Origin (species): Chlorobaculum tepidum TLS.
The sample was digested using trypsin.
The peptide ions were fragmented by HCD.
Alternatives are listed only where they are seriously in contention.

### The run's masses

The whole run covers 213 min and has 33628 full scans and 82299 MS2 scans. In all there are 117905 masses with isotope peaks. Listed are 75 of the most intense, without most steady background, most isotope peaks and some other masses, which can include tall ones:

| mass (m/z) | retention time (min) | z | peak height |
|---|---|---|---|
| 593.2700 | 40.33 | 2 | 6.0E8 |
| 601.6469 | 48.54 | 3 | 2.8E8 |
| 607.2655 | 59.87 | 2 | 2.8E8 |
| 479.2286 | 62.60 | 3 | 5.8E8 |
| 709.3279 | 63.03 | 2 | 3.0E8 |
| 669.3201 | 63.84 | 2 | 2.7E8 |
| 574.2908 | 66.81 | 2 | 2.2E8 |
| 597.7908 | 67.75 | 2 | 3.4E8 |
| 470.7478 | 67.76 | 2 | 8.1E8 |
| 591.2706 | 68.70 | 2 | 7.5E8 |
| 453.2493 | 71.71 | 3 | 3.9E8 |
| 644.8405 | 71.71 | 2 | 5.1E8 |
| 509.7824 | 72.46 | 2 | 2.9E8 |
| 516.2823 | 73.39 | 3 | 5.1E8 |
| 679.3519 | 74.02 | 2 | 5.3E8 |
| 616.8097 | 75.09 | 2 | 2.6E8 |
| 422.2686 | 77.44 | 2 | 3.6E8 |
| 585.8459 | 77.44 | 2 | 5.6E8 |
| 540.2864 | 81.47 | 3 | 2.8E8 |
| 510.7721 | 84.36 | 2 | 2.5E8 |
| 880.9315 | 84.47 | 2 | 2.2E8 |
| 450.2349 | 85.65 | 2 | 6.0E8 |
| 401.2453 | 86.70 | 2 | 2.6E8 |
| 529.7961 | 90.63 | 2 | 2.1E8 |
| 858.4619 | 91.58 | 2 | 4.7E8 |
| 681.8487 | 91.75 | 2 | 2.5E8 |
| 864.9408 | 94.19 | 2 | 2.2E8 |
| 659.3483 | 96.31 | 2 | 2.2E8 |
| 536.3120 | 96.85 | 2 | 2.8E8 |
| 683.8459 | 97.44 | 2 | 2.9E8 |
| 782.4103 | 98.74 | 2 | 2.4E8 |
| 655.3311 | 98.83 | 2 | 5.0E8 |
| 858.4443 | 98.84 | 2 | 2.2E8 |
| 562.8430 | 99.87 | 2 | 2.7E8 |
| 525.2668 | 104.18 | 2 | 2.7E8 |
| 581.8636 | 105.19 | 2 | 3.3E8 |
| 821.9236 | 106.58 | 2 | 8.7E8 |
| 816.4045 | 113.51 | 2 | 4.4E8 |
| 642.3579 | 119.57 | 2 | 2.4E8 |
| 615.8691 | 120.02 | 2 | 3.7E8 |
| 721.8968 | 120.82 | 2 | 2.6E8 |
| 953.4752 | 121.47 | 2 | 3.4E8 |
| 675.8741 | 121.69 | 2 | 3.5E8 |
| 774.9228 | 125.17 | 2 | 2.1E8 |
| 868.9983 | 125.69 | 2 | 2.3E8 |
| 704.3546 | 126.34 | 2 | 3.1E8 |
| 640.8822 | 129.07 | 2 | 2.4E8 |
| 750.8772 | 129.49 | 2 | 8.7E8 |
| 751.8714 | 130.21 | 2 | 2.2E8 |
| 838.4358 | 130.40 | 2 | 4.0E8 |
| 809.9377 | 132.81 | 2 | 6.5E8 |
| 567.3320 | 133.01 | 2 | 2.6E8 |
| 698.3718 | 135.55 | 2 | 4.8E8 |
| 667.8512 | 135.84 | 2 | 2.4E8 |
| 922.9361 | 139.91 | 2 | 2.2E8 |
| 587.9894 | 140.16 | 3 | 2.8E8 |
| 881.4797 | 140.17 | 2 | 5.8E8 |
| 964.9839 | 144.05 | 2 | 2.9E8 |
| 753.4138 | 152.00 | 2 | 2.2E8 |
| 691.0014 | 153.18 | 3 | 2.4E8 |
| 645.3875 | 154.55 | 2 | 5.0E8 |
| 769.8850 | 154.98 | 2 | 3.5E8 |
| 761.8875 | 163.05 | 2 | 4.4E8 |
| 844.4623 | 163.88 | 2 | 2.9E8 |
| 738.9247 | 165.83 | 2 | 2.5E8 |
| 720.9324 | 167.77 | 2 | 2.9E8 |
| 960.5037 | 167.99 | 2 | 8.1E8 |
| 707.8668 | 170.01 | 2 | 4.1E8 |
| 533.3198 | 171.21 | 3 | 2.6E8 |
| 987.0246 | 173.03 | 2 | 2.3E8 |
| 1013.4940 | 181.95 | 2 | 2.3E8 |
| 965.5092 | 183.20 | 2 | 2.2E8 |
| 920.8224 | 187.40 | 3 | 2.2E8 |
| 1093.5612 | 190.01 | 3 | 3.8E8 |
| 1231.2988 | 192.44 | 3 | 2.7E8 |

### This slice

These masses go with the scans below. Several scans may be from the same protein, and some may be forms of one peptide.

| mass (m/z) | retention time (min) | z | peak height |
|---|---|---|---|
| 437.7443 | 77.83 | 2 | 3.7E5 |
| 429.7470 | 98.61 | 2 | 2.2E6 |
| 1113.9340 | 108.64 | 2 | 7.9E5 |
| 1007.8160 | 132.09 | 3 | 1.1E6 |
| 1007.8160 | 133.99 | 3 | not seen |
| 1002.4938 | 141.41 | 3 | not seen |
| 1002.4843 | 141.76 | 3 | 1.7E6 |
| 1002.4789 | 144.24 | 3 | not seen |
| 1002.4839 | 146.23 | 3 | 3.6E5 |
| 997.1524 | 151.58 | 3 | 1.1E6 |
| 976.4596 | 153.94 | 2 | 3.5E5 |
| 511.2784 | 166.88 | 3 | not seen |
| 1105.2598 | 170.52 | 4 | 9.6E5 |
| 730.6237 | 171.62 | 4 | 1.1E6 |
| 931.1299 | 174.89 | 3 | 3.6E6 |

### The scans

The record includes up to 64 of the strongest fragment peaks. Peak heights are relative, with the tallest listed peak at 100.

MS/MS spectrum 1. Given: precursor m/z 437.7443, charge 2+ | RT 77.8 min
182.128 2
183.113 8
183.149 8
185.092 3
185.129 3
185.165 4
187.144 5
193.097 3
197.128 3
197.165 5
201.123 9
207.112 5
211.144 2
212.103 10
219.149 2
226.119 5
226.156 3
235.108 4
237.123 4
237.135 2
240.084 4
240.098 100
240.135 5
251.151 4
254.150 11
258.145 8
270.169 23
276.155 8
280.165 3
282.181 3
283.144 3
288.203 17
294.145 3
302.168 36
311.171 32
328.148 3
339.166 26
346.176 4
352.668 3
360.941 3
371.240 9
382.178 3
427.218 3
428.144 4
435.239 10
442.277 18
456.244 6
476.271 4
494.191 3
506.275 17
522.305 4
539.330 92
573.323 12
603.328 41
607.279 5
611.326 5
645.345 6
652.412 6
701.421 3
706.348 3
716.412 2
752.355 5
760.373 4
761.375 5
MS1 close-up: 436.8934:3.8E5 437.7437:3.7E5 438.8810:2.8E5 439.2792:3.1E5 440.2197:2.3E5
Assignments: y3 +LM[Oxidation]R = 435.24, y4 +A = 506.28, y5 +P = 603.33, y5++ = 302.17, y6 +L = 716.41, y3-CH4SO = 371.24, y4-CH4SO = 442.28, y5-CH4SO = 539.33, y5-CH4SO++ = 270.17, y6-CH4SO = 652.41, b3-H2O = 254.15
Candidates: {"ASLPALM[Oxidation]R": "95%"}

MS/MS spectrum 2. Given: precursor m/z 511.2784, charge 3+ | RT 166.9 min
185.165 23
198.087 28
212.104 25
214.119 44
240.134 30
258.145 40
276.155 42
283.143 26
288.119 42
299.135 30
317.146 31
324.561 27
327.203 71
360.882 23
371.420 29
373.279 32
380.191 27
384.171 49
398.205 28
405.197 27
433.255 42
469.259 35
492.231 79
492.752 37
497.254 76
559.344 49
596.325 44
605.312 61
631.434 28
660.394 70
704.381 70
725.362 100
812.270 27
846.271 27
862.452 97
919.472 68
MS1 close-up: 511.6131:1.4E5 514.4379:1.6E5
Assignments: y3 +LIK = 373.28, y5 +AD = 559.34, y6 +T = 660.39, b3 +M[Oxidation]VH = 384.17, b4 +I = 497.25, b5 +V = 596.33, b6 +E = 725.36, y8-NH3 = 919.47, b4-CH4SO = 433.26, a4 = 469.26, internal TAD = 288.12
Candidates: {"M[Oxidation]VHIVEFTADLIK": "99%"}

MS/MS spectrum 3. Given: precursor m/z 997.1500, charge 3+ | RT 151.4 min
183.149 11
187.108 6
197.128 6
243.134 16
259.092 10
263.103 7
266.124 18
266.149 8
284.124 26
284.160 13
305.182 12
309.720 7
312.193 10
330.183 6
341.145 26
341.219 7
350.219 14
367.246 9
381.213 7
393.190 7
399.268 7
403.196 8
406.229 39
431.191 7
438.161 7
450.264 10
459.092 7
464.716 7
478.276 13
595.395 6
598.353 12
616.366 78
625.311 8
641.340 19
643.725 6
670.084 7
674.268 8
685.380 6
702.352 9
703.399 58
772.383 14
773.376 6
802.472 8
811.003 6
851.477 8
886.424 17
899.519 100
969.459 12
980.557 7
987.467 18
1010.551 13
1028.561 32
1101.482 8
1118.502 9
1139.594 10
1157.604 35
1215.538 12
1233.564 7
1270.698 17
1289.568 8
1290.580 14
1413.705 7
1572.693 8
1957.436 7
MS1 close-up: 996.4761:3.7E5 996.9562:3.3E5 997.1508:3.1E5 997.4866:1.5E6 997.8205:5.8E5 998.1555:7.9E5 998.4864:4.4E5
Assignments: y3 +GTK = 305.18, y4 +T = 406.23, y6 +PI = 616.37, y7 +S = 703.40, y8 +V = 802.47, y9 +P = 899.52, y9++ = 450.26, y10 +E = 1028.56, y11 +E = 1157.60, y12 +L = 1270.70, b3 +LVH = 350.22, b4 +Q = 478.28, b5 +Y = 641.34, b6 +M = 772.38, b7 +N = 886.42, b8 +T = 987.47, b9 +M = 1118.50, b11 +NG = 1289.57, b14 +PAD = 1572.69, y6-H2O = 598.35, y10-H2O = 1010.55, y11-H2O = 1139.59, b8-H2O = 969.46, b9-NH3 = 1101.48, b10-NH3 = 1215.54, internal VS = 187.11, internal PV = 197.13, internal LE = 243.13, internal EE = 259.09, internal DF = 263.10, internal HQ = 266.12, internal PVS-H2O = 266.15, internal PAD = 284.12, internal PVS = 284.16, internal PIT = 312.19, internal GPAD = 341.15, internal PVSP = 381.21, internal PADF = 431.19
Candidates: {"LVHQYMNTMNGPADFLEEPVSPITGTK": "99%"}

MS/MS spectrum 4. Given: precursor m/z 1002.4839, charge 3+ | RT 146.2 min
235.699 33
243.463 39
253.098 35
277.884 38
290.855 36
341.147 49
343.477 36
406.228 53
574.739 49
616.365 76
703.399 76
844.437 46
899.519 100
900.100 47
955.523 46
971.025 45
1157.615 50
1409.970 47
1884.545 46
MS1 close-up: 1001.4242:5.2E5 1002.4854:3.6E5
Assignments: y4 = 406.23, y6 +PI = 616.37, y7 +S = 703.40, y9 +PV = 899.52, y11 +EE = 1157.62, internal GPAD = 341.15
Candidates: {"LVHQYM[Oxidation]NTMNGPADFLEEPVSPITGTK": "30%", "LVHQYMNTM[Oxidation]NGPADFLEEPVSPITGTK": "30%"}

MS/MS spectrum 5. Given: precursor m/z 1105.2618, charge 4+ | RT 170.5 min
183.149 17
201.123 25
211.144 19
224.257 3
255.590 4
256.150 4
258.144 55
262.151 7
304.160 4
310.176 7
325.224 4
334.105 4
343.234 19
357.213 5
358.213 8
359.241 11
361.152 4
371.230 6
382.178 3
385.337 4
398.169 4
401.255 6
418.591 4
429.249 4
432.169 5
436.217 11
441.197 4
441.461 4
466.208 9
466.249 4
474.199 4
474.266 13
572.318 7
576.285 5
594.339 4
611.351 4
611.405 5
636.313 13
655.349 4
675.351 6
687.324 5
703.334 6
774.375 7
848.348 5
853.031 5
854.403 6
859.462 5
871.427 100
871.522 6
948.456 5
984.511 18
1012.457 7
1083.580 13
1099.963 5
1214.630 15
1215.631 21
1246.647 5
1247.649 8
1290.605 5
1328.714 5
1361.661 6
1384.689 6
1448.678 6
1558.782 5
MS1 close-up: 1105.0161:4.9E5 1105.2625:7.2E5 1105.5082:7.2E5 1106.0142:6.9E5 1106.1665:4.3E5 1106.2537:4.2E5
Assignments: -
Candidates: unassigned

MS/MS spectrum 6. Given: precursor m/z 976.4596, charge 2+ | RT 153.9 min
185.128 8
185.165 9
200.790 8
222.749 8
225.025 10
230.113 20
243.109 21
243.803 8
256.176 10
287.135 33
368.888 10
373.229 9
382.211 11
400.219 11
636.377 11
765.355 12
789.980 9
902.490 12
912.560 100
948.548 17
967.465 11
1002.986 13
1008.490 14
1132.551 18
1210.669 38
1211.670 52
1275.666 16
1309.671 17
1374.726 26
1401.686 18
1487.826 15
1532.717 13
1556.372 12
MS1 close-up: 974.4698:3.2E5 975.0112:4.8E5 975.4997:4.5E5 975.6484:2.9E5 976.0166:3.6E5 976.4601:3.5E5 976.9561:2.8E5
Assignments: y8 = 902.49, y10 +DD = 1132.55, b2 +QN = 243.11, y2-H2O = 256.18, y13-CH4SO = 1401.69, y14-CH4SO = 1532.72, p-H2O++ = 967.47
Candidates: {"QNIMSM[Oxidation]VDDIEDLTGVR": "30%", "QNIM[Oxidation]SMVDDIEDLTGVR": "30%"}

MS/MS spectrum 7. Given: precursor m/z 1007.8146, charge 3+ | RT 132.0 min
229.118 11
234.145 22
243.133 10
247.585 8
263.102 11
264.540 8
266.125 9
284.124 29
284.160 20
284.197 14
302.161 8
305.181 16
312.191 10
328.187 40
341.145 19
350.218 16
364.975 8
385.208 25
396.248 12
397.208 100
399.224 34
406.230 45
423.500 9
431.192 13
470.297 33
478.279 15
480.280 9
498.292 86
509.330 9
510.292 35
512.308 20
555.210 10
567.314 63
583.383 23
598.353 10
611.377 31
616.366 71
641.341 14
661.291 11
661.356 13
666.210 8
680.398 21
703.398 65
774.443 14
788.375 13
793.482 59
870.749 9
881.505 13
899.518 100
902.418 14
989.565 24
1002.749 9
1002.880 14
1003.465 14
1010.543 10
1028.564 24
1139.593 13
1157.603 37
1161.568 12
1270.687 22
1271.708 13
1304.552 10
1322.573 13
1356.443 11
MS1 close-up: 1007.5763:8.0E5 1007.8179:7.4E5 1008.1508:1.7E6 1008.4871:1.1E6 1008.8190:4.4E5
Against scan 3, the neutral mass is about 31.99 Da heavier. Recurring here: scan 3's y3, y4, y6, y7, y9, y10, y11 and y12.
Assignments: y3 +GTK = 305.18, y4 +T = 406.23, y6 +PI = 616.37, y7 +S = 703.40, y9 +PV = 899.52, y10 +E = 1028.56, y11 +E = 1157.60, y12 +L = 1270.69, b3 +LVH = 350.22, b4 +Q = 478.28, b5 +Y = 641.34, b6 +M[Oxidation] = 788.38, b7 +N = 902.42, b8 +T = 1003.47, b11++ +M[Oxidation]NG = 661.29, y6-H2O = 598.35, y9-H2O = 881.51, y10-H2O = 1010.54, y11-H2O = 1139.59, internal PAD = 284.12, internal PVS = 284.16, internal PIT = 312.19, internal GPAD = 341.15, internal SPIT = 399.22, internal PADF = 431.19
Candidates: {"LVHQYM[Oxidation]NTM[Oxidation]NGPADFLEEPVSPITGTK": "99%"}

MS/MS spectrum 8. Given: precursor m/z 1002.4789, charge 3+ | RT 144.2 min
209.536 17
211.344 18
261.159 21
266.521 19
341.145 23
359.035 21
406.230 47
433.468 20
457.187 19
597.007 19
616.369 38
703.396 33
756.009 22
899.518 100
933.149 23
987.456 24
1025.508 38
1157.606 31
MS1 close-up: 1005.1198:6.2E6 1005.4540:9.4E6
Assignments: y4 = 406.23, y6 +PI = 616.37, y7 +S = 703.40, y9 +PV = 899.52, y11 +EE = 1157.61, b8 = 987.46, internal FL = 261.16, internal GPAD = 341.15
Candidates: {"LVHQYMNTM[Oxidation]NGPADFLEEPVSPITGTK": "35%", "LVHQYM[Oxidation]NTMNGPADFLEEPVSPITGTK": "20%"}

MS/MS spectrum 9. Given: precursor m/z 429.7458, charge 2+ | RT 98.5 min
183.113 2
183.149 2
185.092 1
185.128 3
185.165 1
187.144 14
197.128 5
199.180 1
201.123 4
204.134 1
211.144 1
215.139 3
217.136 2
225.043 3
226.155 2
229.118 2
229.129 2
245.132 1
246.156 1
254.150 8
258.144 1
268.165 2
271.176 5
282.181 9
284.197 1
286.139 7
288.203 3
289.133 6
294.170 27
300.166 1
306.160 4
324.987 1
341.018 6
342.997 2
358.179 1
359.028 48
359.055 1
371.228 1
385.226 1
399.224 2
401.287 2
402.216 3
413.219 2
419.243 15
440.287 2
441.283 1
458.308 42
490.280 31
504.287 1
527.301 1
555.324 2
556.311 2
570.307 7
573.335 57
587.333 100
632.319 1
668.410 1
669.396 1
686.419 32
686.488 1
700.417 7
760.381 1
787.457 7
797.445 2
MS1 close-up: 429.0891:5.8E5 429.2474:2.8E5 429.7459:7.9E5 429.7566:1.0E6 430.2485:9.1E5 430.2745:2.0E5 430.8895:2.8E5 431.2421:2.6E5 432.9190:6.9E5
Relative to scan 1, this peptide measures about 16.00 Da lighter. Moved by the same mass, divided by the ion's charge: scan 1's y3 to 419.24, y4 to 490.28, y5 to 587.33, y5++ to 294.17, y6 to 700.42.
Assignments: y2 +MR = 306.16, y3 +L = 419.24, y4 +A = 490.28, y5 +P = 587.33, y5++ = 294.17, y6 +L = 700.42, y2-NH3 = 289.13, y3-NH3 = 402.22, y5-NH3 = 570.31, y7-H2O++ = 385.23, b3-H2O = 254.15, internal SL-H2O = 183.11, internal LP-CO = 183.15, internal AL = 185.13, internal SL = 201.12, internal LP = 211.14, internal LM-CO = 217.14, internal LM = 245.13, internal LPA = 282.18, internal PALM = 413.22
Candidates: {"ASLPALMR": "95%"}
Probably co-isolated: ATIDGLLR, charge 2, m/z 429.76; its peaks: y2 = 288.20, y3 = 401.29, y4 = 458.31, y5 = 573.34, y6 = 686.42

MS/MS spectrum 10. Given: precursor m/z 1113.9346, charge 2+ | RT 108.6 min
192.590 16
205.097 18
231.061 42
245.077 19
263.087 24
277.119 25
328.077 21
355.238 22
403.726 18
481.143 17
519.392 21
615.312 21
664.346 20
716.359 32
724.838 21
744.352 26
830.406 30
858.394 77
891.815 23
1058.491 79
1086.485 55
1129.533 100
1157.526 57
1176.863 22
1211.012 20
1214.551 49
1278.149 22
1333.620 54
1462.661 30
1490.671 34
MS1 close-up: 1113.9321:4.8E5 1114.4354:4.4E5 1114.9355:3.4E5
Assignments: y2 +DE = 263.09, b5 = 615.31, b6 +E = 744.35, b7 +N = 858.39, b9 +PM = 1086.49, b10 +A = 1157.53, b11 +G = 1214.55, b13 +FE = 1490.67, y2-H2O = 245.08, a6 = 716.36, a9 = 1058.49, a10 = 1129.53, a13 = 1462.66
Candidates: {"TEDLRENPMAGFEEDDDDE": "90%"}

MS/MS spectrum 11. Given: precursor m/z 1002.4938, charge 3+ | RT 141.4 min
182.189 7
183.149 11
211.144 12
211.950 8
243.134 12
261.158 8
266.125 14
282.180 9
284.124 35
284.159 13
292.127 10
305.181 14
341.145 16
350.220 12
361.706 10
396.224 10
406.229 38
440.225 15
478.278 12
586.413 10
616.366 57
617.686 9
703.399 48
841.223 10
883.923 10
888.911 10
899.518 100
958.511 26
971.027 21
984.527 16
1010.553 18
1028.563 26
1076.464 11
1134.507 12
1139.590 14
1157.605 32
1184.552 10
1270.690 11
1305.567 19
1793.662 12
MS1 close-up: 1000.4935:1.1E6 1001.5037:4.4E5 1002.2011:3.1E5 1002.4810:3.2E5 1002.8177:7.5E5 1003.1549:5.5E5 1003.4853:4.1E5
Assignments: y3 +GTK = 305.18, y4 +T = 406.23, y6 +PI = 616.37, y7 +S = 703.40, y9 +PV = 899.52, y10 +E = 1028.56, y11 +E = 1157.61, y12 +L = 1270.69, b3 +LVH = 350.22, b4 +Q = 478.28, b9 = 1134.51, b11 +NG = 1305.57, y10-H2O = 1010.55, y11-H2O = 1139.59, b10-CH4SO = 1184.55, internal PI-CO = 183.15, internal PI = 211.14, internal LE = 243.13, internal FL = 261.16, internal HQ = 266.13, internal PAD = 284.12, internal PVS = 284.16, internal QY = 292.13, internal GPAD = 341.15
Candidates: {"LVHQYM[Oxidation]NTMNGPADFLEEPVSPITGTK": "50%", "LVHQYMNTM[Oxidation]NGPADFLEEPVSPITGTK": "40%"}

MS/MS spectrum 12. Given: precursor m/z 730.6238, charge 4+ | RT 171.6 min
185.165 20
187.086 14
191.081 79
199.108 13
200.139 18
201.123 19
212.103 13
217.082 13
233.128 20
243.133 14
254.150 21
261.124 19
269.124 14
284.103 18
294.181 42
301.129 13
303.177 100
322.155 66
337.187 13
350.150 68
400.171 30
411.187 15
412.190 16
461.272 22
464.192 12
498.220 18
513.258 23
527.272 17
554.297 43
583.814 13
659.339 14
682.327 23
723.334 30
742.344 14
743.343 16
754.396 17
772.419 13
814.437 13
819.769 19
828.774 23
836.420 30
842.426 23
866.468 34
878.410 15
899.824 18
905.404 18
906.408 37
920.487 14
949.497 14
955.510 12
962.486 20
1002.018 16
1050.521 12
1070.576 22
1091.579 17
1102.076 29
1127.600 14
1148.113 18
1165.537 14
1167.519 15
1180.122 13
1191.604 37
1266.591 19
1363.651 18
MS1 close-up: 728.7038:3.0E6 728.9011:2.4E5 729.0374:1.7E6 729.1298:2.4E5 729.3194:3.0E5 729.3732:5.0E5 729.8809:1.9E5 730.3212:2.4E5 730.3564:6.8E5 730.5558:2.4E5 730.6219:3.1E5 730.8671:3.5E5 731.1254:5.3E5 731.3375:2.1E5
Assignments: y4 = 461.27, y6 +M[Oxidation]D = 723.33, y7 +I = 836.42, y8 +L = 949.50, y11 +GNA = 1191.60, y17++ = 920.49, y18++ +Y = 1002.02, y20++ +TV = 1102.08, y22++ +GV = 1180.12, b2 +YW = 350.15, b3 +N = 464.19, y6-CH4SO = 659.34, y7-CH4SO = 772.42, y11-CH4SO = 1127.60, a2 = 322.16, internal PGV = 254.15, internal NPG = 269.12
Candidates: {"YWNPGVTVYGLHELVGNALIM[Oxidation]DGEKK": "90%"}

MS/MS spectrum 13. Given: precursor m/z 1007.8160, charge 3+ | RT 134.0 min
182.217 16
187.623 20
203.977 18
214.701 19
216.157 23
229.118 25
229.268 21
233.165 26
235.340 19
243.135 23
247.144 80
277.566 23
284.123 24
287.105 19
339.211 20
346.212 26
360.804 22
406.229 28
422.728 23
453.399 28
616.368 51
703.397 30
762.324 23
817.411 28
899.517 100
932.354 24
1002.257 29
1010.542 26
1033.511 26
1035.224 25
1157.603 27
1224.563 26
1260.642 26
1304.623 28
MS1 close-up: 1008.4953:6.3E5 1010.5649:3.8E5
The same precursor as scan 7, but 2 min later. Shared peaks include that scan's y4, y6, y7, y9 and y11.
Assignments: y4 = 406.23, y6 +PI = 616.37, y7 +S = 703.40, y9 +PV = 899.52, y11 +EE = 1157.60, y10-H2O = 1010.54, internal PAD = 284.12
Candidates: {"LVHQYM[Oxidation]NTM[Oxidation]NGPADFLEEPVSPITGTK": "60%"}

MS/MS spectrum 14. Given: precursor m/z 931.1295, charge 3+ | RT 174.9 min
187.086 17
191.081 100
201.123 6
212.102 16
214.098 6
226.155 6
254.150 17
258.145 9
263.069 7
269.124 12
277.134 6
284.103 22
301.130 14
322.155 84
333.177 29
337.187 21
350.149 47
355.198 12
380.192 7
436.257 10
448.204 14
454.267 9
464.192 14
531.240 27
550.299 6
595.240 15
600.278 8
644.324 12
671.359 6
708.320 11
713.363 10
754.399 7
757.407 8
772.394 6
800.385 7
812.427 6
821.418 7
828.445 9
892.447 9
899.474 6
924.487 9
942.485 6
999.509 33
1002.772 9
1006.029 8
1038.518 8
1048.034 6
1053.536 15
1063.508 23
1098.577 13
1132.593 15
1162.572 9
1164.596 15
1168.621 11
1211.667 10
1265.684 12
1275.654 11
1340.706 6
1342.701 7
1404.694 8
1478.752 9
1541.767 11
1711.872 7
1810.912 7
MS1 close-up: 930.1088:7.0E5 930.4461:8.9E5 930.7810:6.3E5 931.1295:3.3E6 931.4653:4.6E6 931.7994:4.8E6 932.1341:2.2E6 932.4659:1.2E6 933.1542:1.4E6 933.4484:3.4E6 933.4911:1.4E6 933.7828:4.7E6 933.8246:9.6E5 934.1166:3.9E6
Against scan 12, this peptide measures about 128.10 Da lighter. The peaks in common include that scan's b2 and b3. Moved by the same mass: scan 12's y4 to 333.18 (y3 here), y6 to 595.24 (y5 here), y7 to 708.32 (y6 here), y11 to 1063.51 (y10 here).
Assignments: y3 +GEK = 333.18, y4 +D = 448.20, y5 +M[Oxidation] = 595.24, y6 +I = 708.32, y7 +L = 821.42, y8 +A = 892.45, y10 +GN = 1063.51, y11 +V = 1162.57, y12 +L = 1275.65, y13 +E = 1404.69, y14 +H = 1541.77, y16 +GL = 1711.87, y22++ = 1164.60, b2 +YW = 350.15, b3 +N = 464.19, y2-H2O = 258.15, y5-CH4SO = 531.24, y6-CH4SO = 644.32, y7-CH4SO = 757.41, y8-CH4SO = 828.45, y9-CH4SO = 942.49, y10-CH4SO = 999.51, y11-CH4SO = 1098.58, y12-CH4SO = 1211.67, y13-CH4SO = 1340.71, y22-CH4SO++ = 1132.59, b7-H2O = 800.39, a2 = 322.16, internal PGV = 254.15, internal NPG = 269.12, internal PGVT = 355.20, internal LHE = 380.19, internal PGVTV = 454.27
Candidates: {"YWNPGVTVYGLHELVGNALIM[Oxidation]DGEK": "99%"}

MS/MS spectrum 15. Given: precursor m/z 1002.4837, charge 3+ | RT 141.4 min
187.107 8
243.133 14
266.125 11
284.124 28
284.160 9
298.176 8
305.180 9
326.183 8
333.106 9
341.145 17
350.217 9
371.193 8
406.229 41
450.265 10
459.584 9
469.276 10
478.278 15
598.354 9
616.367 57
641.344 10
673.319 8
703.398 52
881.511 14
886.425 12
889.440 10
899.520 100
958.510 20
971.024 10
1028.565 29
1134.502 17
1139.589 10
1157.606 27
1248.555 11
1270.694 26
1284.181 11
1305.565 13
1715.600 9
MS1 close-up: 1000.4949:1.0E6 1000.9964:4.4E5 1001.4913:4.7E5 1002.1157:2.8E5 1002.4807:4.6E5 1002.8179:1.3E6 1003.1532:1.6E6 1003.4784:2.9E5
Compared with scan 7, this peptide measures about 15.99 Da lighter. The peaks in common include scan 7's y3, y4, y6, y7, y9, y10, y11 and y12. Shifted by that mass: that scan's b7 to 886.43.
Assignments: y3 +GTK = 305.18, y4 +T = 406.23, y6 +PI = 616.37, y7 +S = 703.40, y9 +PV = 899.52, y9++ = 450.27, y10 +E = 1028.57, y11 +E = 1157.61, y12 +L = 1270.69, b3 +LVH = 350.22, b4 +Q = 478.28, b5 +Y = 641.34, b7 +MN = 886.43, b9 +TM[Oxidation] = 1134.50, b10 +N = 1248.56, b11 +G = 1305.57, y6-H2O = 598.35, y9-H2O = 881.51, y11-H2O = 1139.59, internal VS = 187.11, internal LE = 243.13, internal HQ = 266.13, internal PAD = 284.12, internal PVS = 284.16, internal SPI = 298.18, internal GPAD = 341.15, internal PADFLE = 673.32
Candidates: {"LVHQYMNTM[Oxidation]NGPADFLEEPVSPITGTK": "90%", "LVHQYM[Oxidation]NTMNGPADFLEEPVSPITGTK": "10%"}

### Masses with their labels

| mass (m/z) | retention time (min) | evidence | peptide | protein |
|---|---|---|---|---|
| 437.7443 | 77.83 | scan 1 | ASLPALM[Oxidation]R | dsrK |
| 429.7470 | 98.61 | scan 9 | ASLPALMR | dsrK |
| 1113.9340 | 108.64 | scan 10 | TEDLRENPMAGFEEDDDDE | dsrK |
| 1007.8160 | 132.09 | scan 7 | LVHQYM[Oxidation]NTM[Oxidation]NGPADFLEEPVSPITGTK | dsrK |
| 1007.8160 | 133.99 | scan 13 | LVHQYM[Oxidation]NTM[Oxidation]NGPADFLEEPVSPITGTK (uncertain) | dsrK, if the peptide is right |
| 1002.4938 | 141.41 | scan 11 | LVHQYM[Oxidation]NTMNGPADFLEEPVSPITGTK (site uncertain) | dsrK |
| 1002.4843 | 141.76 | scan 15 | LVHQYMNTM[Oxidation]NGPADFLEEPVSPITGTK (site uncertain) | dsrK |
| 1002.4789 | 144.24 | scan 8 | LVHQYMNTM[Oxidation]NGPADFLEEPVSPITGTK (only a guess) | dsrK, if the peptide is right |
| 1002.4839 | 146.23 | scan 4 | LVHQYM[Oxidation]NTMNGPADFLEEPVSPITGTK (only a guess) | dsrK, if the peptide is right |
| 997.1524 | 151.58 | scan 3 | LVHQYMNTMNGPADFLEEPVSPITGTK | dsrK |
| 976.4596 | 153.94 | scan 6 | QNIMSM[Oxidation]VDDIEDLTGVR (only a guess) | dsrK, if the peptide is right |
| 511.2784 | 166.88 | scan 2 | M[Oxidation]VHIVEFTADLIK | dsrK |
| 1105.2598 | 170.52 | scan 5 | unassigned | - |
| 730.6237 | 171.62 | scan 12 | YWNPGVTVYGLHELVGNALIM[Oxidation]DGEKK | dsrK |
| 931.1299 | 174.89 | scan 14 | YWNPGVTVYGLHELVGNALIM[Oxidation]DGEK | dsrK |

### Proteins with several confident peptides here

- Scans 1, 2, 3, 7, 9, 10, 11, 12, 14 and 15: 6 peptides of DsrK protein (dsrK, Q8KAC0). These scans cover residues 343-369, 378-390, 497-530 and 532-550 of its 550 residues. Scans 4, 6, 8 and 13 may belong here too.